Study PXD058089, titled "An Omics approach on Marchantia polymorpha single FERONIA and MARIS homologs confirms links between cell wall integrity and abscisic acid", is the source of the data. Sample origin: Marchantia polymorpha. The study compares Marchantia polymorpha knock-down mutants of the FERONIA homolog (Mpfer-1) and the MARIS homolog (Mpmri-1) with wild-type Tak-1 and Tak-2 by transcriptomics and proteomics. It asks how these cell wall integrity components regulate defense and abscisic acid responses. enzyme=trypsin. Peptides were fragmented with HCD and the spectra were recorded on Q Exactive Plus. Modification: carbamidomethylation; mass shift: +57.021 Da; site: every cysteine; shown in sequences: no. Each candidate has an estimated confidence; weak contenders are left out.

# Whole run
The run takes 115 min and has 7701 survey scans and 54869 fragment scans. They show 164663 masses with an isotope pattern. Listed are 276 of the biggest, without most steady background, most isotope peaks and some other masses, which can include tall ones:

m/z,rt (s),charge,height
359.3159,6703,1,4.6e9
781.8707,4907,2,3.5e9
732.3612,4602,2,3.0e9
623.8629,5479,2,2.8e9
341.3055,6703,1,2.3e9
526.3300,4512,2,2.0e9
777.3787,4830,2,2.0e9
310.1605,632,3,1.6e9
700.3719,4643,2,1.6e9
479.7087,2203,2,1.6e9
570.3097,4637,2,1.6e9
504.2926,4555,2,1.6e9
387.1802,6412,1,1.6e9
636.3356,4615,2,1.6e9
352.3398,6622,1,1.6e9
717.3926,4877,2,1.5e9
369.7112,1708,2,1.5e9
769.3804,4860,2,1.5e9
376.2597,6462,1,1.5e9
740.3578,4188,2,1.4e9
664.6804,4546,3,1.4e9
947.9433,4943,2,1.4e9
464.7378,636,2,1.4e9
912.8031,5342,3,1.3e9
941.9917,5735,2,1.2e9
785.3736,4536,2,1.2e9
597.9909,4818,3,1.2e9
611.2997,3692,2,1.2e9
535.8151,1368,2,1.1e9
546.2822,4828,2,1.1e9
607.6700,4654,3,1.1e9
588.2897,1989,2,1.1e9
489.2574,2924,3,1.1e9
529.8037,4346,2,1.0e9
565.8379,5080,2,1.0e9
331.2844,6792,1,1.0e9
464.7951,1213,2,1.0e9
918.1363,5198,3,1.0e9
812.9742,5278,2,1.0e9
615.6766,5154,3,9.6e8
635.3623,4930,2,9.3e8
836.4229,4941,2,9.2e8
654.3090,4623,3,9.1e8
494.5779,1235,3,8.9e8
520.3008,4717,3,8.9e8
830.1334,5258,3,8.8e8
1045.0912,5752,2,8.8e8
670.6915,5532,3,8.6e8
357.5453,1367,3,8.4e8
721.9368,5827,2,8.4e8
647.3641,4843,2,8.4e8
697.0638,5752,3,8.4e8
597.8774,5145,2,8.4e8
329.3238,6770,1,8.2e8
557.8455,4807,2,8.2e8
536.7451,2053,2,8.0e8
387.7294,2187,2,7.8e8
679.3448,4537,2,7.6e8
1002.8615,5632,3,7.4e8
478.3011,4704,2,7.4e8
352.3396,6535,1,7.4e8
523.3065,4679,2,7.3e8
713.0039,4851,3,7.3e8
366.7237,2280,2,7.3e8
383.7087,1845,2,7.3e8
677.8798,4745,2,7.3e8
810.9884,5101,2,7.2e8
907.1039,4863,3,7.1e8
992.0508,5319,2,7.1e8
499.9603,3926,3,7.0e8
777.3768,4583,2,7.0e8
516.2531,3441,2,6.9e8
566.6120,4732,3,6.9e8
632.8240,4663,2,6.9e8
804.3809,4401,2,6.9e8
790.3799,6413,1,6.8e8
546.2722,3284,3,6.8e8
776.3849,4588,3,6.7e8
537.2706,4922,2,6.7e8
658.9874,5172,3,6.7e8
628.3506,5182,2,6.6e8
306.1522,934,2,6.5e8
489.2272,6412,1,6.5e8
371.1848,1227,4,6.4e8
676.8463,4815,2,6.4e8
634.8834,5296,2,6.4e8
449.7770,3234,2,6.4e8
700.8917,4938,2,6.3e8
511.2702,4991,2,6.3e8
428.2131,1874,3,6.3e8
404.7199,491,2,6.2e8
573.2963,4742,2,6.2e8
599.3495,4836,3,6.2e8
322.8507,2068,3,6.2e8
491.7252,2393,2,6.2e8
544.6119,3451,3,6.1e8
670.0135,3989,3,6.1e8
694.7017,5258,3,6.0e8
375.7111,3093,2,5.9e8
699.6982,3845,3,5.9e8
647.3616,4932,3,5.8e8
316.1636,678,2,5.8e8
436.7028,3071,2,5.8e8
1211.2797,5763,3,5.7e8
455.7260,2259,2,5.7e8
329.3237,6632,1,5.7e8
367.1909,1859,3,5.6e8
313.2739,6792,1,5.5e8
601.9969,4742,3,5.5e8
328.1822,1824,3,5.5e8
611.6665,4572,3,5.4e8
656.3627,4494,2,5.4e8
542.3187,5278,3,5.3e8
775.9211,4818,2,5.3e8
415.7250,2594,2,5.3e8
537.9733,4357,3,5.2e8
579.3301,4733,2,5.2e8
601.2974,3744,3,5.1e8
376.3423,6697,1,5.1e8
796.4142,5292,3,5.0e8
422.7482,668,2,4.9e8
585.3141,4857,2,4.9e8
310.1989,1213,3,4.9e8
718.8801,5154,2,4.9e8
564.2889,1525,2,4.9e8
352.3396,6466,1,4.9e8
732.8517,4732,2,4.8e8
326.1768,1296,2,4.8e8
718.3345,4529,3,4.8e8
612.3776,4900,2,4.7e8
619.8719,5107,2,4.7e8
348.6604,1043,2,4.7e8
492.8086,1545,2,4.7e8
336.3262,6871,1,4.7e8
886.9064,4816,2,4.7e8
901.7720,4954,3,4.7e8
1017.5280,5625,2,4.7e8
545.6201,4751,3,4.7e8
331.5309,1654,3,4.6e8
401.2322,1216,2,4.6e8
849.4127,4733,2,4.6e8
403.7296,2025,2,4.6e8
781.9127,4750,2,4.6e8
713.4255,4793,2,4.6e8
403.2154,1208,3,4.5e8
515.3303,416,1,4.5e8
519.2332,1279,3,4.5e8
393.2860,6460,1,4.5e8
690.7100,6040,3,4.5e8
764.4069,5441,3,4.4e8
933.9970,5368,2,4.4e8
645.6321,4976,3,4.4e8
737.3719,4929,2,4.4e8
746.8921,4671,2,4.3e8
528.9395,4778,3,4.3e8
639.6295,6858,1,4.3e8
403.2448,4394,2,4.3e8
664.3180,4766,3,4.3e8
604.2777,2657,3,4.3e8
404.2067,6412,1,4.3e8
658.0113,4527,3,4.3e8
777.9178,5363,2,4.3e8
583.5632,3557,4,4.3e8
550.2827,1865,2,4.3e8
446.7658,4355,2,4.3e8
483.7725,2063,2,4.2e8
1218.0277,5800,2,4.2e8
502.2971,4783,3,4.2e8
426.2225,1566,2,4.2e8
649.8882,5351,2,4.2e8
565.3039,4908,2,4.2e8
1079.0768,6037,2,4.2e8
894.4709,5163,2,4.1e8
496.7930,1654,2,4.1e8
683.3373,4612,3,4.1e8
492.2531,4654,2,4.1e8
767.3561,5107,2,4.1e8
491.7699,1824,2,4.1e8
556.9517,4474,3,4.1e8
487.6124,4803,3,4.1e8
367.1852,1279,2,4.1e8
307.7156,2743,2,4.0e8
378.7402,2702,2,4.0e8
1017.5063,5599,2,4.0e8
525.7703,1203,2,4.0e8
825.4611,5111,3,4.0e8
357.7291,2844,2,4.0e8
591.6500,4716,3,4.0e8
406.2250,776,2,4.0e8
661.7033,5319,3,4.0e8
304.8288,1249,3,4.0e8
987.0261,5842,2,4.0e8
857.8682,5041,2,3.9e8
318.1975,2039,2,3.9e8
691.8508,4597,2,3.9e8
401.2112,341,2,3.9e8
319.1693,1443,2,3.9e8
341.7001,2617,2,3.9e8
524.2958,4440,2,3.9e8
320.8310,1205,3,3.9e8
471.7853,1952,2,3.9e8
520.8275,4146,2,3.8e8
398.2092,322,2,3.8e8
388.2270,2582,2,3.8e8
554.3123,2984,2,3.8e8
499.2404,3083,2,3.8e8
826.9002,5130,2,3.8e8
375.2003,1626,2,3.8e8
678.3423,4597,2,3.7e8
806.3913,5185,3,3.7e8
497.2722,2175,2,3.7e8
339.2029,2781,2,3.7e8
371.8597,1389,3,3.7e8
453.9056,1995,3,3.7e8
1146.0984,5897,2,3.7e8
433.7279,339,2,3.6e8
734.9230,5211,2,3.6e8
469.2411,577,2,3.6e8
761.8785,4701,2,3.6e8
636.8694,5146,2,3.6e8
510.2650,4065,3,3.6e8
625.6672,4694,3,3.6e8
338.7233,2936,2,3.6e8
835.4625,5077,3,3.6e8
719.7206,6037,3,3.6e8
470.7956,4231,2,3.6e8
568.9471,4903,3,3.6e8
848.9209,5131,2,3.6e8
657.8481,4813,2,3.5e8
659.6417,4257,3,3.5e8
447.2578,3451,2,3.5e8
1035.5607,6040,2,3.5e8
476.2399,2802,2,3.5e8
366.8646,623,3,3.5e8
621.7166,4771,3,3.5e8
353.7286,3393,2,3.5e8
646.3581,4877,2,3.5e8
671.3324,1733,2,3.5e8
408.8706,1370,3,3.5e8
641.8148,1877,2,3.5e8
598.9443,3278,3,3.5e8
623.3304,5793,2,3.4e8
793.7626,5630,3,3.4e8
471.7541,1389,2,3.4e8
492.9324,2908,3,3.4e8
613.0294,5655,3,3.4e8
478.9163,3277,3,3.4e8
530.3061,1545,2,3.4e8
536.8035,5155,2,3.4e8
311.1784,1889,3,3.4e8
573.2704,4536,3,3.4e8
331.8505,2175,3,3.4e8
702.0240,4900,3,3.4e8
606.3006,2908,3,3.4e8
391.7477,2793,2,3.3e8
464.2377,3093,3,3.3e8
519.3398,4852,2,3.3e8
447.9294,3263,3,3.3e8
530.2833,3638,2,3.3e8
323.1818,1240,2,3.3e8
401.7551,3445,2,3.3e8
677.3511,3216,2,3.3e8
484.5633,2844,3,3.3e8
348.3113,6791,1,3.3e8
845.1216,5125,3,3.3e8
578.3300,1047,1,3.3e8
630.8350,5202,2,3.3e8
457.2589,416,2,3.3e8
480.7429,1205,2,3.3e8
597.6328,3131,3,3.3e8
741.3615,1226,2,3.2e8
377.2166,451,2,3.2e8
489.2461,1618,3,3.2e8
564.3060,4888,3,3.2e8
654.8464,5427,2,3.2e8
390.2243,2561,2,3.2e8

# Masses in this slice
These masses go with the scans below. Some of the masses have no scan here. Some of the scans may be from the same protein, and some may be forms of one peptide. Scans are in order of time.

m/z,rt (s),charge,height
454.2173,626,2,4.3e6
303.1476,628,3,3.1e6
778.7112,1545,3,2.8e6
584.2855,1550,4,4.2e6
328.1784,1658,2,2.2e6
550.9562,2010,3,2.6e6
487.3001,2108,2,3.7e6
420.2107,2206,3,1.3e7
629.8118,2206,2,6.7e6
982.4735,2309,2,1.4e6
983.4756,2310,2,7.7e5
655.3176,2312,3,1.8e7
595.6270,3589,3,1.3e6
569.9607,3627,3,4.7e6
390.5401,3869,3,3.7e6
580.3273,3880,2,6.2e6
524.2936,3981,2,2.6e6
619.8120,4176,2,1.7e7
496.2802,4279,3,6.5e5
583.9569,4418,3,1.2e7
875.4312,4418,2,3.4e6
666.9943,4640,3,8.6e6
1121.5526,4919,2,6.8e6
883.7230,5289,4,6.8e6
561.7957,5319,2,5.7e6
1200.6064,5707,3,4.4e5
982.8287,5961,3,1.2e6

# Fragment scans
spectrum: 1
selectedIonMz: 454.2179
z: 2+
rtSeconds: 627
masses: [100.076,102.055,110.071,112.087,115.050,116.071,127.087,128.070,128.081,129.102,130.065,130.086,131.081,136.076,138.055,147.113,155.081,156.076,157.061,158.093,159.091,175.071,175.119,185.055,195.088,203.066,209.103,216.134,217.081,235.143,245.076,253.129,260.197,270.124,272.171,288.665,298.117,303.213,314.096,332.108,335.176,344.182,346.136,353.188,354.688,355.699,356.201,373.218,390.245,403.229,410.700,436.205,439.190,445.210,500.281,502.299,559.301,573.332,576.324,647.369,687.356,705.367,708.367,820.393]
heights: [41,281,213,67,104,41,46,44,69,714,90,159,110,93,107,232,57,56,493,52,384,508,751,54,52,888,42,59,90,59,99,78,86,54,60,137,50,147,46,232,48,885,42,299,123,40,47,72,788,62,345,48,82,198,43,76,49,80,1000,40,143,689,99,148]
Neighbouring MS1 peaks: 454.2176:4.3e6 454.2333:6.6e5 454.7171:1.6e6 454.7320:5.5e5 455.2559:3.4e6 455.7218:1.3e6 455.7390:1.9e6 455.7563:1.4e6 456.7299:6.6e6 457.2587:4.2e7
Match: SDEWSKR 99%
Peaks accounted for:
m/z 175.119: y1 +R
m/z 303.213: y2 +K
m/z 390.245: y3 +S
m/z 576.324: y4 +W
m/z 288.665: y4++
m/z 705.367: y5 +E
m/z 353.188: y5++
m/z 820.393: y6 +D
m/z 410.700: y6++
m/z 203.066: b2 +SD
m/z 332.108: b3 +E
m/z 158.093: y1-NH3
m/z 373.218: y3-NH3
m/z 559.301: y4-NH3
m/z 687.356: y5-H2O
m/z 344.182: y5-H2O++
m/z 185.055: b2-H2O
m/z 314.096: b3-H2O
m/z 175.071: a2
m/z 445.210: precursor-H2O++
m/z 216.134: internal SK
m/z 217.081: internal DE-CO
m/z 245.076: internal DE
m/z 102.055: E immonium
m/z 112.087: R-NH3 immonium
m/z 159.091: W immonium

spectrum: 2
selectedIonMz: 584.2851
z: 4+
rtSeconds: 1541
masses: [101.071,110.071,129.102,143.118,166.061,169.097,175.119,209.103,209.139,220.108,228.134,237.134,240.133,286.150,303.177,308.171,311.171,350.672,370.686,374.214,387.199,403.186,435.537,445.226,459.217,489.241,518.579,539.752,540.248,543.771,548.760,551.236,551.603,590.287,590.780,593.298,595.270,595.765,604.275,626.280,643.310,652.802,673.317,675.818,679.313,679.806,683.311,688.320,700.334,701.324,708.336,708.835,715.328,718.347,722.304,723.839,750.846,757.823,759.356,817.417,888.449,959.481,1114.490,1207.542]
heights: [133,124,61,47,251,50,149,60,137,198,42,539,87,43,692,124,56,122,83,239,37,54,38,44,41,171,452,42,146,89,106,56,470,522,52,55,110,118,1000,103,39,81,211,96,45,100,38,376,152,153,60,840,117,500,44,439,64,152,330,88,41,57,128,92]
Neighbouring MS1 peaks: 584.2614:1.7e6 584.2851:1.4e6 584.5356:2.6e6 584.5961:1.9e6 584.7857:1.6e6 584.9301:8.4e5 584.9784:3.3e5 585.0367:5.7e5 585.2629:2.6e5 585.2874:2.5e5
Match: ETRPSHQENQPAAAVQTDAQR 99%
Peaks accounted for:
m/z 175.119: y1 +R
m/z 303.177: y2 +Q
m/z 374.214: y3 +A
m/z 489.241: y4 +D
m/z 590.287: y5 +T
m/z 718.347: y6 +Q
m/z 817.417: y7 +V
m/z 888.449: y8 +A
m/z 959.481: y9 +A
m/z 387.199: b3 +ETR
m/z 708.336: b6 +PSH
m/z 540.248: b9++ +QEN
m/z 1207.542: b10 +Q
m/z 604.275: b10++
m/z 403.186: b10+++
m/z 652.802: b11++ +P
m/z 435.537: b11+++
m/z 688.320: b12++ +A
m/z 459.217: b12+++
m/z 723.839: b13++ +A
m/z 759.356: b14++ +A
m/z 700.334: y6-H2O
m/z 701.324: y6-NH3
m/z 350.672: y6-H2O++
m/z 595.270: b10-H2O++
m/z 595.765: b10-NH3++
m/z 679.313: b12-H2O++
m/z 679.806: b12-NH3++
m/z 715.328: b13-NH3++
m/z 750.846: b14-NH3++
m/z 169.097: internal PA
m/z 228.134: internal VQ
m/z 240.133: internal PAA
m/z 311.171: internal PAAA
m/z 101.071: Q immonium
m/z 110.071: H immonium

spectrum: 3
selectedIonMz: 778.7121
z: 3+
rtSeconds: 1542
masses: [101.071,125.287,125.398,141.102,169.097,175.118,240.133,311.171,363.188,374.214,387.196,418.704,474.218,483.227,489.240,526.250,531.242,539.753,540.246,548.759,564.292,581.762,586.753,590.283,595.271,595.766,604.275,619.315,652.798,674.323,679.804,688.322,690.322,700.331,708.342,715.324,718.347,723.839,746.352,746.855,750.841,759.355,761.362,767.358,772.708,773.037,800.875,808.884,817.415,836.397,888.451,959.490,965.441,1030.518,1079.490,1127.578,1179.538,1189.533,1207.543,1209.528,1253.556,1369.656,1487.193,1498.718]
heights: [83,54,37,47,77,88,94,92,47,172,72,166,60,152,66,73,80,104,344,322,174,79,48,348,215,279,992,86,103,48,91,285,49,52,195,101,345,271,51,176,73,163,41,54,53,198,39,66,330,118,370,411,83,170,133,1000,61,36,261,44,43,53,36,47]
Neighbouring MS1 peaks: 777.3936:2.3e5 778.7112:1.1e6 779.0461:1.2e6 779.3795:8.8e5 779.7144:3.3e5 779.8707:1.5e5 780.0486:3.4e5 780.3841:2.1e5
Same neutral mass as scan 2, in a different charge state and at about the same time. The peaks in common include that scan's y1, y3, y4, y5, y6, y7, y8 and y9.
Match: ETRPSHQENQPAAAVQTDAQR 99%
Peaks accounted for:
m/z 175.118: y1 +R
m/z 374.214: y3 +AQ
m/z 489.240: y4 +D
m/z 590.283: y5 +T
m/z 718.347: y6 +Q
m/z 817.415: y7 +V
m/z 888.451: y8 +A
m/z 959.490: y9 +A
m/z 1030.518: y10 +A
m/z 1127.578: y11 +P
m/z 564.292: y11++
m/z 1498.718: y14 +ENQ
m/z 387.196: b3 +ETR
m/z 708.342: b6 +PSH
m/z 836.397: b7 +Q
m/z 418.704: b7++
m/z 965.441: b8 +E
m/z 483.227: b8++
m/z 1079.490: b9 +N
m/z 540.246: b9++
m/z 1207.543: b10 +Q
m/z 604.275: b10++
m/z 652.798: b11++ +P
m/z 688.322: b12++ +A
m/z 723.839: b13++ +A
m/z 759.355: b14++ +A
m/z 808.884: b15++ +V
m/z 700.331: y6-H2O
m/z 619.315: y12-H2O++
m/z 690.322: b6-H2O
m/z 474.218: b8-H2O++
m/z 531.242: b9-H2O++
m/z 1189.533: b10-H2O
m/z 595.271: b10-H2O++
m/z 595.766: b10-NH3++
m/z 679.804: b12-NH3++
m/z 715.324: b13-NH3++
m/z 750.841: b14-NH3++
m/z 772.708: precursor-H2O+++
m/z 773.037: precursor-NH3+++
m/z 141.102: internal PA-CO
m/z 169.097: internal PA
m/z 240.133: internal PAA
m/z 311.171: internal PAAA
m/z 101.071: Q immonium

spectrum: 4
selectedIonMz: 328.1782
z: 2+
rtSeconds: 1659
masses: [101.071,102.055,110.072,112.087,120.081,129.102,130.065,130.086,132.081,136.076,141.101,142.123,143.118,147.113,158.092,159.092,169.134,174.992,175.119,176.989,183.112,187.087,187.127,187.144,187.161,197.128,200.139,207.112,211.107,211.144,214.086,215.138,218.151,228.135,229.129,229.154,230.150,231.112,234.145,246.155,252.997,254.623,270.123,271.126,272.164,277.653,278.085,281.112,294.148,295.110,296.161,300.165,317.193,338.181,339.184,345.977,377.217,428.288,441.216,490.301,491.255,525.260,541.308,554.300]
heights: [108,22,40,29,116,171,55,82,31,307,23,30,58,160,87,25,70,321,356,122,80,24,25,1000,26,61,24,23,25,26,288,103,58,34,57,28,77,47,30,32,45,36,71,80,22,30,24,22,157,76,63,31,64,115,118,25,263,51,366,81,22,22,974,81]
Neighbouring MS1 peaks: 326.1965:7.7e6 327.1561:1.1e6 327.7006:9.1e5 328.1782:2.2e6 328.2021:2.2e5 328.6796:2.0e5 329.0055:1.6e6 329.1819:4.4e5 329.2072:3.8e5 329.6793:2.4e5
Match: no reliable match

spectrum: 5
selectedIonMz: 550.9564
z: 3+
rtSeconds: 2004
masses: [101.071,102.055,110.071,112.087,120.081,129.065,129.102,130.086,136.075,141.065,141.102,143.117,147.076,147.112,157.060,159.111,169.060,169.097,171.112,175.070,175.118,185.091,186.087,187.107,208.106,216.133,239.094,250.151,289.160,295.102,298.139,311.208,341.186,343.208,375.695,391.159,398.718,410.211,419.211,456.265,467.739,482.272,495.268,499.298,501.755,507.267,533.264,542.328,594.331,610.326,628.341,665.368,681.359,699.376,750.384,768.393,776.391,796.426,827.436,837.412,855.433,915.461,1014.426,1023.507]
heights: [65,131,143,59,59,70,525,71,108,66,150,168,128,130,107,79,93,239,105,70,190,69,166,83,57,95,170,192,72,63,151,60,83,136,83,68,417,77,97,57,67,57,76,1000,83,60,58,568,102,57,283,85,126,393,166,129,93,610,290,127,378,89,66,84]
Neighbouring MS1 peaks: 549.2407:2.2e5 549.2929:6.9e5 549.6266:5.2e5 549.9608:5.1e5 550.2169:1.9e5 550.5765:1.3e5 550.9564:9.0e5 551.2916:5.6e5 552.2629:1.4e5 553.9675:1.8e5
Match: VSRPPGSSSPAEPLNR 99%
Peaks accounted for:
m/z 175.118: y1 +R
m/z 289.160: y2 +N
m/z 499.298: y4 +PL
m/z 250.151: y4++
m/z 628.341: y5 +E
m/z 699.376: y6 +A
m/z 796.426: y7 +P
m/z 398.718: y7++
m/z 776.391: y15++
m/z 187.107: b2 +VS
m/z 343.208: b3 +R
m/z 594.331: b6 +PPG
m/z 681.359: b7 +S
m/z 341.186: b7++
m/z 768.393: b8 +S
m/z 855.433: b9 +S
m/z 1023.507: b11 +PA
m/z 482.272: y4-NH3
m/z 610.326: y5-H2O
m/z 169.097: b2-H2O
m/z 750.384: b8-H2O
m/z 375.695: b8-H2O++
m/z 837.412: b9-H2O
m/z 419.211: b9-H2O++
m/z 467.739: b10-H2O++
m/z 159.111: a2
m/z 827.436: a9
m/z 147.076: internal SS-CO
m/z 157.060: internal SS-H2O
m/z 175.070: internal SS
m/z 185.091: internal SP
m/z 298.139: internal PAE
m/z 102.055: E immonium
m/z 112.087: R-NH3 immonium

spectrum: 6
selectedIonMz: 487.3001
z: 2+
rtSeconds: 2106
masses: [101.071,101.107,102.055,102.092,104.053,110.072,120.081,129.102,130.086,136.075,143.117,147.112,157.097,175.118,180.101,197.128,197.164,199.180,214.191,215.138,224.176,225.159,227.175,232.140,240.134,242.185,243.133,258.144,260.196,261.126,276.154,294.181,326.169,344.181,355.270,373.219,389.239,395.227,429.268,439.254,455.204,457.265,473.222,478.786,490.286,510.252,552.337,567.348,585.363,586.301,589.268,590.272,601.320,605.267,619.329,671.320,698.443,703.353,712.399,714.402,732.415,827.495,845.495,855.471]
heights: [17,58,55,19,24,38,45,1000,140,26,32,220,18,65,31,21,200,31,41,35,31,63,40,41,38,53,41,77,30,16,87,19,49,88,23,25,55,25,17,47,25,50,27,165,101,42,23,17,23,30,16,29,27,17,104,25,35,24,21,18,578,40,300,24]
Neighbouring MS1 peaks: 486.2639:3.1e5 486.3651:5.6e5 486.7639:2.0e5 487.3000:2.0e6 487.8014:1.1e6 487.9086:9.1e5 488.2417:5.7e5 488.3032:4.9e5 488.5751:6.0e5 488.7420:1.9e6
Match: KILETLEK 99%
Peaks accounted for:
m/z 147.112: y1 +K
m/z 276.154: y2 +E
m/z 389.239: y3 +L
m/z 490.286: y4 +T
m/z 619.329: y5 +E
m/z 732.415: y6 +L
m/z 845.495: y7 +I
m/z 242.185: b2 +KI
m/z 355.270: b3 +L
m/z 585.363: b5 +ET
m/z 698.443: b6 +L
m/z 129.102: y1-H2O
m/z 130.086: y1-NH3
m/z 258.144: y2-H2O
m/z 601.320: y5-H2O
m/z 714.402: y6-H2O
m/z 224.176: b2-H2O
m/z 225.159: b2-NH3
m/z 567.348: b5-H2O
m/z 101.107: a1
m/z 214.191: a2
m/z 478.786: precursor-NH3++
m/z 197.128: internal TL-H2O
m/z 199.180: internal IL-CO
m/z 215.138: internal TL
m/z 227.175: internal IL
m/z 243.133: internal LE
m/z 326.169: internal LET-H2O
m/z 344.181: internal LET
m/z 457.265: internal ILET
m/z 473.222: internal ETLE
m/z 102.055: E immonium

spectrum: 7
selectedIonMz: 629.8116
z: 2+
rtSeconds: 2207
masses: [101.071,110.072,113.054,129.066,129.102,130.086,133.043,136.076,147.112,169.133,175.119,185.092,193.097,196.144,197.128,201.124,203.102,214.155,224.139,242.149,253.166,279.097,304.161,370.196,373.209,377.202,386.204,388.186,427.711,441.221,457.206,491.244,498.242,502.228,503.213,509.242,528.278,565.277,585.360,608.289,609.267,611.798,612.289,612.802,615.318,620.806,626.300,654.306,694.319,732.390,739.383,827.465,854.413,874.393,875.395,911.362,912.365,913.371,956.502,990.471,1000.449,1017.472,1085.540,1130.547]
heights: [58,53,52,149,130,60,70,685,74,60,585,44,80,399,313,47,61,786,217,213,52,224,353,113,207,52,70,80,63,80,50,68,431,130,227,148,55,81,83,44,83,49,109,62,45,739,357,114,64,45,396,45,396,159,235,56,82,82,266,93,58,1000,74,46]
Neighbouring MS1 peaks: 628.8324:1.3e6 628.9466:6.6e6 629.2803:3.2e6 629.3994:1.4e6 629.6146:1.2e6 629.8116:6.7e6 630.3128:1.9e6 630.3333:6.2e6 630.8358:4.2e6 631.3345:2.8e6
Match: QIYDLQGHER 99%
Peaks accounted for:
m/z 175.119: y1 +R
m/z 304.161: y2 +E
m/z 441.221: y3 +H
m/z 498.242: y4 +G
m/z 626.300: y5 +Q
m/z 739.383: y6 +L
m/z 370.196: y6++
m/z 854.413: y7 +D
m/z 427.711: y7++
m/z 1017.472: y8 +Y
m/z 509.242: y8++
m/z 1130.547: y9 +I
m/z 242.149: b2 +QI
m/z 608.289: y5-H2O
m/z 609.267: y5-NH3
m/z 1000.449: y8-NH3
m/z 224.139: b2-H2O
m/z 388.186: b3-NH3
m/z 502.228: b4-H2O
m/z 503.213: b4-NH3
m/z 615.318: b5-H2O
m/z 101.071: a1
m/z 214.155: a2
m/z 620.806: precursor-H2O++
m/z 279.097: internal YD
m/z 110.072: H immonium
m/z 136.076: Y immonium
Further peaks fit a co-eluting peptide: TPSHAAECGVGYYNTEK, charge 3, m/z 628.61; its peaks: y1 147.112, y3 377.202, y4 491.244, y5 654.306, b7 694.319, y7 874.393, b9 911.362

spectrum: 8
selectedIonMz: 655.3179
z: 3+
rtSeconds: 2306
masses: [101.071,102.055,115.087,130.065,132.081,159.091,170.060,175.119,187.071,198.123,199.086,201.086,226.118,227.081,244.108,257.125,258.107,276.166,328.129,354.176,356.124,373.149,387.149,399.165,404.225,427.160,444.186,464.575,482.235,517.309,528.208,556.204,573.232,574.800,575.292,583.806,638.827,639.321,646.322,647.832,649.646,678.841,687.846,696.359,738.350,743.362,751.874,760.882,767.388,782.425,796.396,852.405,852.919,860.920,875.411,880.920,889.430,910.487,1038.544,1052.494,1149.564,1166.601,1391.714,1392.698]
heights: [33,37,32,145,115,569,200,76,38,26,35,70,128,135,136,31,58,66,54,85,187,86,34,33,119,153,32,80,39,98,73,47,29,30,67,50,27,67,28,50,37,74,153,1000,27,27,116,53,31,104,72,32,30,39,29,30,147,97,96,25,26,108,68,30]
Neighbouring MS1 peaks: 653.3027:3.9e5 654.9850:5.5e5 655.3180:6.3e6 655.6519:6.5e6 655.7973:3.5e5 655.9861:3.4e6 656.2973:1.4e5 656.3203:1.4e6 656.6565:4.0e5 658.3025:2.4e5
Match: WGEAEPQQQQQHLQTR 99%
Peaks accounted for:
m/z 175.119: y1 +R
m/z 276.166: y2 +T
m/z 404.225: y3 +Q
m/z 517.309: y4 +L
m/z 782.425: y6 +QH
m/z 910.487: y7 +Q
m/z 1038.544: y8 +Q
m/z 1166.601: y9 +Q
m/z 583.806: y9++
m/z 647.832: y10++ +Q
m/z 1391.714: y11 +P
m/z 696.359: y11++
m/z 760.882: y12++ +E
m/z 796.396: y13++ +A
m/z 860.920: y14++ +E
m/z 889.430: y15++ +G
m/z 244.108: b2 +WG
m/z 373.149: b3 +E
m/z 444.186: b4 +A
m/z 573.232: b5 +E
m/z 1149.564: y9-NH3
m/z 574.800: y9-H2O++
m/z 575.292: y9-NH3++
m/z 638.827: y10-H2O++
m/z 639.321: y10-NH3++
m/z 687.846: y11-NH3++
m/z 751.874: y12-H2O++
m/z 852.405: y14-NH3++
m/z 880.920: y15-NH3++
m/z 649.646: precursor-NH3+++
m/z 187.071: internal GE
m/z 198.123: internal PQ-CO
m/z 201.086: internal EA
m/z 226.118: internal PQ
m/z 257.125: internal QQ
m/z 258.107: internal GEA
m/z 354.176: internal PQQ
m/z 387.149: internal GEAE
m/z 482.235: internal PQQQ
m/z 738.350: internal PQQQQQ
m/z 101.071: Q immonium
m/z 102.055: E immonium
m/z 159.091: W immonium

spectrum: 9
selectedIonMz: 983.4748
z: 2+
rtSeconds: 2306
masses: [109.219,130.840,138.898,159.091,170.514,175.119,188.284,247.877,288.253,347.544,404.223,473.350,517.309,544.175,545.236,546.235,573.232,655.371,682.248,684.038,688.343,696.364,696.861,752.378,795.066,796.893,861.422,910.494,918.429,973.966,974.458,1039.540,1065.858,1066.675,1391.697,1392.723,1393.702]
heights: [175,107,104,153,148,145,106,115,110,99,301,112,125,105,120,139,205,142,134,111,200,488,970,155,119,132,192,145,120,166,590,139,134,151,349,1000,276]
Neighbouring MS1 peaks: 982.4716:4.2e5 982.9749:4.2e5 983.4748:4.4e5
Match: WGEAEPQQQQQHLQTR isolated at M+2 85% / something unlisted 15%
Peaks accounted for:
m/z 175.119: y1 +R
m/z 404.223: y3 +QT
m/z 517.309: y4 +L
m/z 910.494: y7 +QQH
m/z 1391.697: y11
m/z 696.364: y11++
m/z 573.232: b5
m/z 752.378: y12-NH3++
m/z 545.236: a5
m/z 973.966: precursor-NH3++
m/z 159.091: W immonium
m/z 546.235: a5 isotope
m/z 696.861: y11++ isotope

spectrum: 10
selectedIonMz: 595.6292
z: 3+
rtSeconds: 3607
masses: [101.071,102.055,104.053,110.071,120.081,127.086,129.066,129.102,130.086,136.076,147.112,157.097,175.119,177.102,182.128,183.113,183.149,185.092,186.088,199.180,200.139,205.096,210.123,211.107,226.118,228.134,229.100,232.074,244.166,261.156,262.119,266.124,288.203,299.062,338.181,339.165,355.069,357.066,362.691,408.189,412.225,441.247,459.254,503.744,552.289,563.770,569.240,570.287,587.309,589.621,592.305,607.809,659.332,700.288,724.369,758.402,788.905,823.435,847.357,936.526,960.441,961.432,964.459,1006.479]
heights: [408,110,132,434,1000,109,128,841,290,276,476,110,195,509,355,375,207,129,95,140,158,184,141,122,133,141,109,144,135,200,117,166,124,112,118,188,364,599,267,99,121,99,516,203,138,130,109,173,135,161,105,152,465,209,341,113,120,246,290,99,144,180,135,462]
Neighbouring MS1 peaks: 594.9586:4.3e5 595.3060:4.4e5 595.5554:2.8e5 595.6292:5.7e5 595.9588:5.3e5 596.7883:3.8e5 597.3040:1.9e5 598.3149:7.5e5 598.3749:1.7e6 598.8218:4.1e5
Match: no peptide assigned

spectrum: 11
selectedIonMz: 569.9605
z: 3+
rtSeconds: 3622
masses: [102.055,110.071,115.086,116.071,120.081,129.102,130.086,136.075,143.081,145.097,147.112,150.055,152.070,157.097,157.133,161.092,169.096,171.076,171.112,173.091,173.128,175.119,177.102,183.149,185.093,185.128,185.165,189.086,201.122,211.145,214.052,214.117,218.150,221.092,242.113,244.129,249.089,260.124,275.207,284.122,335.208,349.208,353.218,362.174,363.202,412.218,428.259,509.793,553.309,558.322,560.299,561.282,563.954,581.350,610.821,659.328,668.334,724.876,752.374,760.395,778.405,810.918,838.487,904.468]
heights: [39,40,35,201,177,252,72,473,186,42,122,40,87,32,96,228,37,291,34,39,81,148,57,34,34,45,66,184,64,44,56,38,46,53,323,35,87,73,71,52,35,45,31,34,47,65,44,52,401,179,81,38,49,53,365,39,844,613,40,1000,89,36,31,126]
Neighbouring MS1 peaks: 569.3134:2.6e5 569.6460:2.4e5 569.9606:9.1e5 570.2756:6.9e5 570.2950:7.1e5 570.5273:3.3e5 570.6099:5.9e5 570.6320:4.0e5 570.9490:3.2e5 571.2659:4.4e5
Match: STALDDSYASVGPIRR 99%
Peaks accounted for:
m/z 175.119: y1 +R
m/z 428.259: y8++
m/z 509.793: y9++ +Y
m/z 553.309: y10++ +S
m/z 610.821: y11++ +D
m/z 668.334: y12++ +D
m/z 724.876: y13++ +L
m/z 760.395: y14++ +A
m/z 810.918: y15++ +T
m/z 189.086: b2 +ST
m/z 260.124: b3 +A
m/z 581.350: y5-NH3
m/z 838.487: y8-NH3
m/z 659.328: y12-H2O++
m/z 171.076: b2-H2O
m/z 242.113: b3-H2O
m/z 161.092: a2
m/z 563.954: precursor-H2O+++
m/z 129.102: internal VG-CO
m/z 145.097: internal TA-CO
m/z 157.097: internal VG
m/z 157.133: internal AL-CO
m/z 173.091: internal TA
m/z 183.149: internal PI-CO
m/z 185.128: internal AL
m/z 211.145: internal PI
m/z 244.129: internal SVG
m/z 136.075: Y immonium

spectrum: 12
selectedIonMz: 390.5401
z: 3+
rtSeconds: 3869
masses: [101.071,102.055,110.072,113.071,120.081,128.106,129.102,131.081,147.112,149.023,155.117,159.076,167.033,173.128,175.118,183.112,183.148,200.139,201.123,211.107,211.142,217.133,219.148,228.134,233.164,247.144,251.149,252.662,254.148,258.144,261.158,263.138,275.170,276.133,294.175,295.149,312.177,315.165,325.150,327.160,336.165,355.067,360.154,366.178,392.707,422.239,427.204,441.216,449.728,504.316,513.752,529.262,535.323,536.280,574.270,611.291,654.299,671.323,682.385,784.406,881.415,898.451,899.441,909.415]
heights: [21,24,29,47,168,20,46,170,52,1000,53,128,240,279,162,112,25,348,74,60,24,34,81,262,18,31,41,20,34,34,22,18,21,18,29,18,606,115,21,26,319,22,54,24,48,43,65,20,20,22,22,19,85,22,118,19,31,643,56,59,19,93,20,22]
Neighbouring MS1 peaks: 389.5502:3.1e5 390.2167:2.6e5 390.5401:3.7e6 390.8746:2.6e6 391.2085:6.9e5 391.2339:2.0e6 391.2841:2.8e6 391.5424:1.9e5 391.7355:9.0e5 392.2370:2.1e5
Match: ASINLPFDHR 99%
Peaks accounted for:
m/z 175.118: y1 +R
m/z 312.177: y2 +H
m/z 427.204: y3 +D
m/z 574.270: y4 +F
m/z 671.323: y5 +P
m/z 336.165: y5++
m/z 784.406: y6 +L
m/z 392.707: y6++
m/z 898.451: y7 +N
m/z 449.728: y7++
m/z 159.076: b2 +AS
m/z 295.149: y2-NH3
m/z 654.299: y5-NH3
m/z 327.160: y5-H2O++
m/z 881.415: y7-NH3
m/z 441.216: y7-NH3++
m/z 254.148: b3-H2O
m/z 131.081: a2
m/z 173.128: internal SI-CO
m/z 183.112: internal SI-H2O
m/z 183.148: internal LP-CO
m/z 200.139: internal IN-CO
m/z 201.123: internal SI
m/z 211.142: internal LP
m/z 228.134: internal IN
m/z 315.165: internal SIN
m/z 360.154: internal PFD
m/z 110.072: H immonium
m/z 120.081: F immonium

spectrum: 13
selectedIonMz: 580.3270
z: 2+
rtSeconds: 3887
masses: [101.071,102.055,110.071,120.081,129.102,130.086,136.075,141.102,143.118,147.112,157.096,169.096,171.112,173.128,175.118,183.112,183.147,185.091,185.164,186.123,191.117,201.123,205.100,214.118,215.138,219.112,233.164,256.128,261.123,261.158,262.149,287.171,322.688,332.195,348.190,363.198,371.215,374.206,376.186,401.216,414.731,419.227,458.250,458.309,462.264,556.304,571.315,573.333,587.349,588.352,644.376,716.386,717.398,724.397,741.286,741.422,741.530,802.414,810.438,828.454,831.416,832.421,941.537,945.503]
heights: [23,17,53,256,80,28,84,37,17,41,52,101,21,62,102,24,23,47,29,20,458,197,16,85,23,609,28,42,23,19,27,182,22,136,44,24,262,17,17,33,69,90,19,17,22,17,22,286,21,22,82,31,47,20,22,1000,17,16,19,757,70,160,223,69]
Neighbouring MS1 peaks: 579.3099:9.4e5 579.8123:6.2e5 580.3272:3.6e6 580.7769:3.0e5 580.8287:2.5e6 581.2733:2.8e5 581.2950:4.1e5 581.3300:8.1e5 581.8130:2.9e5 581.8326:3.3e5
Match: AFISPAPISTR 99%
Peaks accounted for:
m/z 175.118: y1 +R
m/z 363.198: y3 +ST
m/z 573.333: y5 +PI
m/z 287.171: y5++
m/z 644.376: y6 +A
m/z 322.688: y6++
m/z 741.422: y7 +P
m/z 371.215: y7++
m/z 828.454: y8 +S
m/z 414.731: y8++
m/z 941.537: y9 +I
m/z 219.112: b2 +AF
m/z 332.195: b3 +I
m/z 419.227: b4 +S
m/z 556.304: y5-NH3
m/z 724.397: y7-NH3
m/z 810.438: y8-H2O
m/z 462.264: y9-H2O++
m/z 401.216: b4-H2O
m/z 191.117: a2
m/z 571.315: precursor-H2O++
m/z 141.102: internal PA-CO
m/z 157.096: internal SP-CO
m/z 169.096: internal PA
m/z 173.128: internal IS-CO
m/z 183.112: internal IS-H2O
m/z 185.091: internal SP
m/z 201.123: internal IS
m/z 233.164: internal FI-CO
m/z 256.128: internal SPA
m/z 261.158: internal FI
m/z 348.190: internal FIS
m/z 120.081: F immonium

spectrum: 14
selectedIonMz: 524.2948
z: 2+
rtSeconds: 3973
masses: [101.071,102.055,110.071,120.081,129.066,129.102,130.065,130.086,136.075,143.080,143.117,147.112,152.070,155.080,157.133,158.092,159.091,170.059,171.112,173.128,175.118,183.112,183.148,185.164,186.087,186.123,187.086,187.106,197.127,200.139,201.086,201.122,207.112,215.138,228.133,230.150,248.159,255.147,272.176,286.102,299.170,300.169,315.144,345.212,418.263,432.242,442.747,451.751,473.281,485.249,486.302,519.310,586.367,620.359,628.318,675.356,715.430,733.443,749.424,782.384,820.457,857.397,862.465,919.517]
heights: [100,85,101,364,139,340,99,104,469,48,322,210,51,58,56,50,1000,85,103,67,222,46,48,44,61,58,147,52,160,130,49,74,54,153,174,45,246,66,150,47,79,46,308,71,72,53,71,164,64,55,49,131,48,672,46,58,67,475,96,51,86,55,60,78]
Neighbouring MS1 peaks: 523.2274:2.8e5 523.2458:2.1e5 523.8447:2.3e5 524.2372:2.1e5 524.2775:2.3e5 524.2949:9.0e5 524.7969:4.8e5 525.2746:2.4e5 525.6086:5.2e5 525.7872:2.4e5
Match: GAWLTTGITK 99%
Peaks accounted for:
m/z 147.112: y1 +K
m/z 248.159: y2 +T
m/z 418.263: y4 +GI
m/z 519.310: y5 +T
m/z 620.359: y6 +T
m/z 733.443: y7 +L
m/z 919.517: y8 +W
m/z 129.066: b2 +GA
m/z 315.144: b3 +W
m/z 129.102: y1-H2O
m/z 130.086: y1-NH3
m/z 230.150: y2-H2O
m/z 715.430: y7-H2O
m/z 451.751: y8-NH3++
m/z 101.071: a2
m/z 143.117: internal GI-CO
m/z 171.112: internal GI
m/z 197.127: internal LT-H2O
m/z 215.138: internal LT
m/z 272.176: internal WL-CO
m/z 300.169: internal WL
m/z 159.091: W immonium

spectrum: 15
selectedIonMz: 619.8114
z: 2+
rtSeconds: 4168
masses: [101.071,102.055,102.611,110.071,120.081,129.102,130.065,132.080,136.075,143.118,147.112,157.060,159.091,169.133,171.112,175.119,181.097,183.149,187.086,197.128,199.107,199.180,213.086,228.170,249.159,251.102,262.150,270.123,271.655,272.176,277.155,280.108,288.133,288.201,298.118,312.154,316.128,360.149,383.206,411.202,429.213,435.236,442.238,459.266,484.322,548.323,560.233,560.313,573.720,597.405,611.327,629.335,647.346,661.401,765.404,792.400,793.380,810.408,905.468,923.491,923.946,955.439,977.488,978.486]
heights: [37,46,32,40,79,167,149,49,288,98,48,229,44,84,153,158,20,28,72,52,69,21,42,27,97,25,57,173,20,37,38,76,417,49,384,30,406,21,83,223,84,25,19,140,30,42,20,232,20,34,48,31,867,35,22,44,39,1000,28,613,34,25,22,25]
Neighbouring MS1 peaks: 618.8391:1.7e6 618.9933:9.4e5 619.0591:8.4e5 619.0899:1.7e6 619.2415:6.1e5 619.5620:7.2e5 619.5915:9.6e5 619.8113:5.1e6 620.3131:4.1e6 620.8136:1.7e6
Match: EWLYSTGNIR 99%
Peaks accounted for:
m/z 175.119: y1 +R
m/z 288.201: y2 +I
m/z 459.266: y4 +GN
m/z 560.313: y5 +T
m/z 647.346: y6 +S
m/z 810.408: y7 +Y
m/z 923.491: y8 +L
m/z 316.128: b2 +EW
m/z 429.213: b3 +L
m/z 442.238: y4-NH3
m/z 271.655: y5-H2O++
m/z 629.335: y6-H2O
m/z 792.400: y7-H2O
m/z 793.380: y7-NH3
m/z 298.118: b2-H2O
m/z 411.202: b3-H2O
m/z 102.055: a1
m/z 288.133: a2
m/z 249.159: internal LY-CO
m/z 251.102: internal YS
m/z 277.155: internal LY
m/z 360.149: internal STGN
m/z 136.075: Y immonium
m/z 159.091: W immonium

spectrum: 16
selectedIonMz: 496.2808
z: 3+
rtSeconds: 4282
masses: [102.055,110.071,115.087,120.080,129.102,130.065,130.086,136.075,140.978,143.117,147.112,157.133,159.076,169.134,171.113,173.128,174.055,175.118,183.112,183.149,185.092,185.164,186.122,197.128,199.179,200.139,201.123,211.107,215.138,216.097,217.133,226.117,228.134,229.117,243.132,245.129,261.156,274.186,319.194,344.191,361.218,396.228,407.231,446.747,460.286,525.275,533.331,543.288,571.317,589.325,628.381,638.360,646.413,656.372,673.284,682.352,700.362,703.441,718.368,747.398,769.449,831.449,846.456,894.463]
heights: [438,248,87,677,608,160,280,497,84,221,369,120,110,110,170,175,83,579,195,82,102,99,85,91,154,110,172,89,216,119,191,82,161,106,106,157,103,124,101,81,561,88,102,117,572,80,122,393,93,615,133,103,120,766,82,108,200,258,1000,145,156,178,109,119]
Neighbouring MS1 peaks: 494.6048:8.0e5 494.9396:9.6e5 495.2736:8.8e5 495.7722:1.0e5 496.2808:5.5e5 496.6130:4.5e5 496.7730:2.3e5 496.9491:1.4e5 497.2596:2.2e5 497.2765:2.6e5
Match: KNTAAGLLEEVSVR 99%
Peaks accounted for:
m/z 175.118: y1 +R
m/z 274.186: y2 +V
m/z 361.218: y3 +S
m/z 460.286: y4 +V
m/z 589.325: y5 +E
m/z 718.368: y6 +E
m/z 831.449: y7 +L
m/z 344.191: b3 +KNT
m/z 543.288: b6 +AAG
m/z 656.372: b7 +L
m/z 769.449: b8 +L
m/z 571.317: y5-H2O
m/z 700.362: y6-H2O
m/z 407.231: y7-H2O++
m/z 226.117: b2-NH3
m/z 525.275: b6-H2O
m/z 638.360: b7-H2O
m/z 143.117: internal GL-CO
m/z 171.113: internal GL
m/z 201.123: internal EV-CO
m/z 211.107: internal EV-H2O
m/z 215.138: internal LE-CO
m/z 216.097: internal NT
m/z 229.117: internal EV
m/z 243.132: internal LE
m/z 102.055: E immonium

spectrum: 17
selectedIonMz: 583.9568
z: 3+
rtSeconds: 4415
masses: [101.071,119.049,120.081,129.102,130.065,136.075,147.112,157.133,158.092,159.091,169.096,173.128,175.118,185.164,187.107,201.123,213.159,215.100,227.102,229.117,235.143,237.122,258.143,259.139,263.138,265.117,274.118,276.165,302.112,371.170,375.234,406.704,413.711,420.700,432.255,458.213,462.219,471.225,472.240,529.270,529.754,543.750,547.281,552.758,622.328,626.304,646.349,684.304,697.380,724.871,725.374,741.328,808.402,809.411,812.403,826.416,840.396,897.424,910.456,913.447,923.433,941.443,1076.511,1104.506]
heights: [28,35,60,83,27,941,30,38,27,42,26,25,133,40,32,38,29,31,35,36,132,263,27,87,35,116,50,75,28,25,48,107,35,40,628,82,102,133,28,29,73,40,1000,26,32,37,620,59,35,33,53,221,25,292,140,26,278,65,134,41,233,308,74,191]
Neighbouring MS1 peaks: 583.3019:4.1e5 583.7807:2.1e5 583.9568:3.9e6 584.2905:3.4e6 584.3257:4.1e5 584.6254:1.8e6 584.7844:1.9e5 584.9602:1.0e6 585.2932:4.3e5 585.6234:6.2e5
Match: DWRPEGVTYVDGVTR 99%
Peaks accounted for:
m/z 175.118: y1 +R
m/z 276.165: y2 +T
m/z 375.234: y3 +V
m/z 432.255: y4 +G
m/z 547.281: y5 +D
m/z 646.349: y6 +V
m/z 809.411: y7 +Y
m/z 910.456: y8 +T
m/z 724.871: y13++
m/z 302.112: b2 +DW
m/z 458.213: b3 +R
m/z 684.304: b5 +PE
m/z 741.328: b6 +G
m/z 371.170: b6++
m/z 840.396: b7 +V
m/z 420.700: b7++
m/z 941.443: b8 +T
m/z 471.225: b8++
m/z 1104.506: b9 +Y
m/z 552.758: b9++
m/z 158.092: y1-NH3
m/z 259.139: y2-NH3
m/z 529.270: y5-H2O
m/z 923.433: b8-H2O
m/z 462.219: b8-H2O++
m/z 543.750: b9-H2O++
m/z 274.118: a2
m/z 812.403: a7
m/z 913.447: a8
m/z 1076.511: a9
m/z 173.128: internal VT-CO
m/z 187.107: internal VD-CO
m/z 201.123: internal VT
m/z 215.100: internal VD
m/z 227.102: internal PE
m/z 235.143: internal YV-CO
m/z 237.122: internal TY-CO
m/z 258.143: internal GVT
m/z 263.138: internal YV
m/z 265.117: internal TY
m/z 136.075: Y immonium
m/z 159.091: W immonium
m/z 725.374: y13++ isotope

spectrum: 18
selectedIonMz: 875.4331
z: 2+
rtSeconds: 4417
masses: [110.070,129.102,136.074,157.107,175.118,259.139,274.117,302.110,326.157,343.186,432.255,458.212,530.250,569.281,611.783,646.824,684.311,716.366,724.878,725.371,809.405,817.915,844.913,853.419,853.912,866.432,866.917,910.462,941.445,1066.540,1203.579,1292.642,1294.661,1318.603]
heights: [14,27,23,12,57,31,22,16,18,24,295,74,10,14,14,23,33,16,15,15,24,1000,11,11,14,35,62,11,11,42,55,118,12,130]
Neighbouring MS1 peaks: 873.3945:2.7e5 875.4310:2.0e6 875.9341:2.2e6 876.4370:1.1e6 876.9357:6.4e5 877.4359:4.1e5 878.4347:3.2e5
The same neutral mass as scan 17, in a different charge state and at about the same time. The peaks in common include that scan's b3, b5, b8, y1, y4, y7, y8 and y13++.
Match: DWRPEGVTYVDGVTR 99%
Peaks accounted for:
m/z 175.118: y1 +R
m/z 432.255: y4 +GVT
m/z 809.405: y7 +YVD
m/z 910.462: y8 +T
m/z 1066.540: y10 +GV
m/z 1292.642: y12 +PE
m/z 646.824: y12++
m/z 724.878: y13++ +R
m/z 817.915: y14++ +W
m/z 302.110: b2 +DW
m/z 458.212: b3 +R
m/z 684.311: b5 +PE
m/z 941.445: b8 +GVT
m/z 1203.579: b10 +YV
m/z 1318.603: b11 +D
m/z 157.107: y1-H2O
m/z 259.139: y2-NH3
m/z 530.250: y5-NH3
m/z 716.366: y13-NH3++
m/z 274.117: a2
m/z 866.432: precursor-H2O++
m/z 866.917: precursor-NH3++
m/z 343.186: internal WR
m/z 569.281: internal WRPE
m/z 136.074: Y immonium

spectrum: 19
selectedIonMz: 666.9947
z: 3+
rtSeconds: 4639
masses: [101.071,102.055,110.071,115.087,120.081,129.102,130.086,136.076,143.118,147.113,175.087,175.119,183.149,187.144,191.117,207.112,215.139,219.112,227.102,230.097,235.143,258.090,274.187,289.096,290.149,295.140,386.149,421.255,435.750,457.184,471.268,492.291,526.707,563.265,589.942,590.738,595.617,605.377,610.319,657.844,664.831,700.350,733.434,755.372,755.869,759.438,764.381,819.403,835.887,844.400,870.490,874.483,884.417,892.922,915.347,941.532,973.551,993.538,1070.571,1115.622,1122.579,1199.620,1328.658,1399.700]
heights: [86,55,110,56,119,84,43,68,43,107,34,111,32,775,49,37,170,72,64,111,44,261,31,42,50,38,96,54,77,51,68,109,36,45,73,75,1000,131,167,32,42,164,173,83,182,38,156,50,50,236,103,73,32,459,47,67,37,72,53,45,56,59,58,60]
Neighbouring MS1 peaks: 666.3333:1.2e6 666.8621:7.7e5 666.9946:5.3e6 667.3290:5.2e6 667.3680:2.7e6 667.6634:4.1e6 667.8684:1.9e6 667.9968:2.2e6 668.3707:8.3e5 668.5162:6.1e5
Match: TLPCQAEEEAHQLAFVR 99%
Peaks accounted for:
m/z 175.119: y1 +R
m/z 274.187: y2 +V
m/z 421.255: y3 +F
m/z 492.291: y4 +A
m/z 605.377: y5 +L
m/z 733.434: y6 +Q
m/z 870.490: y7 +H
m/z 435.750: y7++
m/z 941.532: y8 +A
m/z 471.268: y8++
m/z 1070.571: y9 +E
m/z 1199.620: y10 +E
m/z 1328.658: y11 +E
m/z 664.831: y11++
m/z 1399.700: y12 +A
m/z 700.350: y12++
m/z 764.381: y13++ +Q
m/z 844.400: y14++ +C
m/z 563.265: y14+++
m/z 892.922: y15++ +P
m/z 595.617: y15+++
m/z 215.139: b2 +TL
m/z 755.372: y13-H2O++
m/z 755.869: y13-NH3++
m/z 835.887: y14-NH3++
m/z 884.417: y15-NH3++
m/z 187.144: a2
m/z 191.117: internal AF-CO
m/z 219.112: internal AF
m/z 230.097: internal PC-CO
m/z 258.090: internal PC
m/z 289.096: internal CQ
m/z 386.149: internal PCQ
m/z 457.184: internal PCQA
m/z 101.071: Q immonium
m/z 102.055: E immonium
m/z 110.071: H immonium
m/z 120.081: F immonium

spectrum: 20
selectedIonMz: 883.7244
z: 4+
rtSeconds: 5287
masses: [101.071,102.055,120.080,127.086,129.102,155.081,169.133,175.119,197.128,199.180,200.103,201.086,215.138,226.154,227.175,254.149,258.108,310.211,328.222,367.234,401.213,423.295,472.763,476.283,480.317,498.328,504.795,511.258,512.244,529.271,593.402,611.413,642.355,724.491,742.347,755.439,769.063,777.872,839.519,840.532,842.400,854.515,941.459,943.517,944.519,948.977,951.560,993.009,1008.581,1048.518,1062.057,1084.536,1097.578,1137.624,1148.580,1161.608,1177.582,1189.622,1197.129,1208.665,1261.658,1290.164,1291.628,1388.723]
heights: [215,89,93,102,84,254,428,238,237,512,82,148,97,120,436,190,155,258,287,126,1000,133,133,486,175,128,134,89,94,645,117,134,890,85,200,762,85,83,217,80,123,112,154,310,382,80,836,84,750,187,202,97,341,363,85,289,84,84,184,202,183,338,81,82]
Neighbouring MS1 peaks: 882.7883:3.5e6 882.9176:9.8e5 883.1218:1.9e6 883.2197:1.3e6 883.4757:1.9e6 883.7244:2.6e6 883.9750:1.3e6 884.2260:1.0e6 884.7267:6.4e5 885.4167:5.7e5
Match: LLTLGLIDPHDSISHPAGVADAQAEGPVLLQPER isolated at M+2 99%
Peaks accounted for:
m/z 175.119: y1 +R
m/z 401.213: y3 +PE
m/z 529.271: y4 +Q
m/z 642.355: y5 +L
m/z 755.439: y6 +L
m/z 854.515: y7 +V
m/z 951.560: y8 +P
m/z 476.283: y8++
m/z 1008.581: y9 +G
m/z 504.795: y9++
m/z 1137.624: y10 +E
m/z 1208.665: y11 +A
m/z 227.175: b2 +LL
m/z 328.222: b3 +T
m/z 498.328: b5 +LG
m/z 611.413: b6 +L
m/z 724.491: b7 +I
m/z 839.519: b8 +D
m/z 1062.057: b21++
m/z 1097.578: b22++ +A
m/z 1161.608: b23++ +Q
m/z 1197.129: b24++ +A
m/z 1290.164: b26++ +EG
m/z 511.258: y4-H2O
m/z 512.244: y4-NH3
m/z 310.211: b3-H2O
m/z 423.295: b4-H2O
m/z 480.317: b5-H2O
m/z 593.402: b6-H2O
m/z 199.180: a2
m/z 127.086: internal GP-CO
m/z 155.081: internal GP
m/z 169.133: internal PV-CO
m/z 197.128: internal PV
m/z 200.103: internal AQ
m/z 201.086: internal AE
m/z 215.138: internal LT
m/z 254.149: internal GPV
m/z 258.108: internal ADA
m/z 367.234: internal GPVL
m/z 101.071: Q immonium
m/z 102.055: E immonium

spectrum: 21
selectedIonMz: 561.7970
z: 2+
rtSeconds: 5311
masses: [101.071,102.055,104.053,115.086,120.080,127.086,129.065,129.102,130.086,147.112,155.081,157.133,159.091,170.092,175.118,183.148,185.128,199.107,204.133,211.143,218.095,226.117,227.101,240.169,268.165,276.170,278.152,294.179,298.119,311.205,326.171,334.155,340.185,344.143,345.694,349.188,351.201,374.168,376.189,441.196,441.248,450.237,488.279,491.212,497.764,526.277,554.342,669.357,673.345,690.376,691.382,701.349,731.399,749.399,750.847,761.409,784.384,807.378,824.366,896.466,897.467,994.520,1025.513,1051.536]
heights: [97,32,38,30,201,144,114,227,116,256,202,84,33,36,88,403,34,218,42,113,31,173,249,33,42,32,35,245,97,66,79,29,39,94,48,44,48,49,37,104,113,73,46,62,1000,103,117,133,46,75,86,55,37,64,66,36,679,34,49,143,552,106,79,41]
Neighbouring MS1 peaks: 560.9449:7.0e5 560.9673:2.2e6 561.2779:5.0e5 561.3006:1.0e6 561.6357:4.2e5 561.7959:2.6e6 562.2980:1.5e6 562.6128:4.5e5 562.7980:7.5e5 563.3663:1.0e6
Match: AGPLDDLFFK 99%
Peaks accounted for:
m/z 147.112: y1 +K
m/z 294.179: y2 +F
m/z 441.248: y3 +F
m/z 669.357: y5 +DL
m/z 784.384: y6 +D
m/z 897.467: y7 +L
m/z 994.520: y8 +P
m/z 497.764: y8++
m/z 1051.536: y9 +G
m/z 526.277: y9++
m/z 129.065: b2 +AG
m/z 226.117: b3 +P
m/z 129.102: y1-H2O
m/z 130.086: y1-NH3
m/z 276.170: y2-H2O
m/z 101.071: a2
m/z 127.086: internal GP-CO
m/z 155.081: internal GP
m/z 183.148: internal PL-CO
m/z 211.143: internal PL
m/z 268.165: internal GPL
m/z 326.171: internal PLD
m/z 344.143: internal LDD
m/z 441.196: internal PLDD
m/z 491.212: internal DDLF
m/z 701.349: internal PLDDLF
m/z 120.080: F immonium

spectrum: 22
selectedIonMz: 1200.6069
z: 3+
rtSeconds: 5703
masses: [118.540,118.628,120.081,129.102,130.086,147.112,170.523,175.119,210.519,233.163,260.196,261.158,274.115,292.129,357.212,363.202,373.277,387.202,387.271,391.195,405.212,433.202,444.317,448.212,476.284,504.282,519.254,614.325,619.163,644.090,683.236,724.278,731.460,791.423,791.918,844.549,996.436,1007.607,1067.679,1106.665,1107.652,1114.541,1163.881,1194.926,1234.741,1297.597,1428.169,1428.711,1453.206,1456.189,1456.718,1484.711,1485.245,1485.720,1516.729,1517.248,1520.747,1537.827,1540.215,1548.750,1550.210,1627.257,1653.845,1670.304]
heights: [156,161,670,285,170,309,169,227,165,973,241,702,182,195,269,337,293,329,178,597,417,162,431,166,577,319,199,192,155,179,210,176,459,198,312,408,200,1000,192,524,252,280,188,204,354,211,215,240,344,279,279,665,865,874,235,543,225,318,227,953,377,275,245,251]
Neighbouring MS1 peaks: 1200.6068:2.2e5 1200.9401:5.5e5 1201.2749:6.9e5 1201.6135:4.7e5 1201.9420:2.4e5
Match: IFSGVGAGGGGM[Oxidation]GGPHPDAPLVDSSEQVYISSLALLK 90%
Peaks accounted for:
m/z 147.112: y1 +K
m/z 260.196: y2 +L
m/z 373.277: y3 +L
m/z 444.317: y4 +A
m/z 731.460: y7 +SSL
m/z 844.549: y8 +I
m/z 1007.607: y9 +Y
m/z 1106.665: y10 +V
m/z 1234.741: y11 +Q
m/z 1537.827: y14 +SSE
m/z 1484.711: y30++
m/z 1548.750: y32++ +GA
m/z 1670.304: y35++ +SGV
m/z 261.158: b2 +IF
m/z 405.212: b4 +SG
m/z 504.282: b5 +V
m/z 129.102: y1-H2O
m/z 130.086: y1-NH3
m/z 387.202: b4-H2O
m/z 614.325: b7-H2O
m/z 233.163: a2
m/z 476.284: a5
m/z 1194.926: precursor-NH3+++
m/z 274.115: internal FSG-H2O
m/z 292.129: internal FSG
m/z 391.195: internal QVY
m/z 120.081: F immonium

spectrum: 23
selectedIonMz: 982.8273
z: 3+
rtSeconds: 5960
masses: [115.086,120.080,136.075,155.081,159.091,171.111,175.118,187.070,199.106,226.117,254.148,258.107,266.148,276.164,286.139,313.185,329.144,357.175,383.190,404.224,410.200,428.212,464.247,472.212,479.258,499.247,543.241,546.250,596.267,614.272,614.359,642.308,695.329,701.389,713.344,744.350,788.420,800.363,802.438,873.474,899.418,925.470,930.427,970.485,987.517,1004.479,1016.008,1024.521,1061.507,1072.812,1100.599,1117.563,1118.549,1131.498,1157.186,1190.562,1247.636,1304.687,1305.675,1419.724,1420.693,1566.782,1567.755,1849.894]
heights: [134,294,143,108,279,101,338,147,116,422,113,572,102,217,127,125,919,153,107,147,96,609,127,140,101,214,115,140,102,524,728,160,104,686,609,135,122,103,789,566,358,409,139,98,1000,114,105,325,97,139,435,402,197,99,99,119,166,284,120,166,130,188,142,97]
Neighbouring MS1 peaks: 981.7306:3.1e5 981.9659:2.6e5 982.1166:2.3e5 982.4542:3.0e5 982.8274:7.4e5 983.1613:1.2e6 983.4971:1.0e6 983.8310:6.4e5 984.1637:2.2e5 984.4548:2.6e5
Match: DAAAVADVWPTPSVFDGFLNATSPLQTR 99%
Peaks accounted for:
m/z 175.118: y1 +R
m/z 276.164: y2 +T
m/z 404.224: y3 +Q
m/z 614.359: y5 +PL
m/z 701.389: y6 +S
m/z 802.438: y7 +T
m/z 873.474: y8 +A
m/z 987.517: y9 +N
m/z 1100.599: y10 +L
m/z 1304.687: y12 +GF
m/z 1419.724: y13 +D
m/z 1566.782: y14 +F
m/z 925.470: y17++ +PSV
m/z 1024.521: y19++ +PT
m/z 1117.563: y20++ +W
m/z 187.070: b2 +DA
m/z 258.107: b3 +A
m/z 329.144: b4 +A
m/z 428.212: b5 +V
m/z 499.247: b6 +A
m/z 614.272: b7 +D
m/z 713.344: b8 +V
m/z 899.418: b9 +W
m/z 970.485: y9-NH3
m/z 1016.008: y19-NH3++
m/z 410.200: b5-H2O
m/z 596.267: b7-H2O
m/z 695.329: b8-H2O
m/z 171.111: internal AV
m/z 199.106: internal PT
m/z 286.139: internal VAD
m/z 313.185: internal AAAV
m/z 357.175: internal AVAD
m/z 383.190: internal PTPS
m/z 546.250: internal PSVFD
m/z 120.080: F immonium
m/z 159.091: W immonium

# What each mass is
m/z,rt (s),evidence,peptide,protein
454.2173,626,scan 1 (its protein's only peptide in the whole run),SDEWSKR,Tetraspanin-18 (A0AAF6BBZ7) (rests on one peptide)
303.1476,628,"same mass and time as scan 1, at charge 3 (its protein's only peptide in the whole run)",SDEWSKR,Tetraspanin-18 (A0AAF6BBZ7) (rests on one peptide)
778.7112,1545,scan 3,ETRPSHQENQPAAAVQTDAQR,Nuclear pore complex protein NUP1 (A0AAF6AXW0)
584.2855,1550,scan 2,ETRPSHQENQPAAAVQTDAQR,Nuclear pore complex protein NUP1 (A0AAF6AXW0)
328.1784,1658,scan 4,not assigned,-
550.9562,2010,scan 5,VSRPPGSSSPAEPLNR,Nuclear pore complex protein NUP1 (A0AAF6AXW0)
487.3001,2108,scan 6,KILETLEK,Nuclear pore complex protein NUP1 (A0AAF6AXW0)
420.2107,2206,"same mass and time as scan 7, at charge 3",QIYDLQGHER,TBCC domain-containing protein 1 (A0A176VKM6)
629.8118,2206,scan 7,QIYDLQGHER,TBCC domain-containing protein 1 (A0A176VKM6)
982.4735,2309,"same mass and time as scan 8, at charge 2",WGEAEPQQQQQHLQTR,TBCC domain-containing protein 1 (A0A176VKM6)
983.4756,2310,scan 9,WGEAEPQQQQQHLQTR isolated at M+2,TBCC domain-containing protein 1 (A0A176VKM6)
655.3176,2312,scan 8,WGEAEPQQQQQHLQTR,TBCC domain-containing protein 1 (A0A176VKM6)
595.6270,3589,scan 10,not assigned,-
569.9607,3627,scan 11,STALDDSYASVGPIRR,Nuclear pore complex protein NUP1 (A0AAF6AXW0)
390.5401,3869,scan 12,ASINLPFDHR,Translocon-associated protein subunit alpha (A0A176VUV7)
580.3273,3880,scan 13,AFISPAPISTR,Nuclear pore complex protein NUP1 (A0AAF6AXW0)
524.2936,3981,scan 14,GAWLTTGITK,Nuclear pore complex protein NUP1 (A0AAF6AXW0)
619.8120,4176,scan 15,EWLYSTGNIR,TBCC domain-containing protein 1 (A0A176VKM6)
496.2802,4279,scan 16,KNTAAGLLEEVSVR,Nuclear pore complex protein NUP1 (A0AAF6AXW0)
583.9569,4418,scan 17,DWRPEGVTYVDGVTR,TBCC domain-containing protein 1 (A0A176VKM6)
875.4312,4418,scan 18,DWRPEGVTYVDGVTR,TBCC domain-containing protein 1 (A0A176VKM6)
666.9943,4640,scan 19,TLPCQAEEEAHQLAFVR,TBCC domain-containing protein 1 (A0A176VKM6)
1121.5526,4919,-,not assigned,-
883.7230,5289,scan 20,LLTLGLIDPHDSISHPAGVADAQAEGPVLLQPER isolated at M+2,TBCC domain-containing protein 1 (A0A176VKM6)
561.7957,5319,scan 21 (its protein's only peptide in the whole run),AGPLDDLFFK,Beta-carotene isomerase D27-like C-terminal domain-containing protein (A0A176VMZ5) (rests on one peptide)
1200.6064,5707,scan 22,IFSGVGAGGGGM[Oxidation]GGPHPDAPLVDSSEQVYISSLALLK,MPN domain-containing protein (A0A176VR65)
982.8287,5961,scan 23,DAAAVADVWPTPSVFDGFLNATSPLQTR,TBCC domain-containing protein 1 (A0A176VKM6)

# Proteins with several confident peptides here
- Scans 2, 3, 5, 6, 11, 13, 14 and 16: 7 peptides of Nuclear pore complex protein NUP1 (Mp_3g05990, A0AAF6AXW0). These scans cover residues 109-118, 235-255, 313-328, 428-443, 448-458, 522-529 and 637-650 of its 1419 residues.
- Scans 7, 8, 9, 15, 17, 18, 19, 20 and 23: 7 peptides of TBCC domain-containing protein 1 (AXG93_3661s1320, A0A176VKM6). These scans cover residues 154-181, 186-202, 340-354, 494-527, 536-551 and 602-621 of its 627 residues.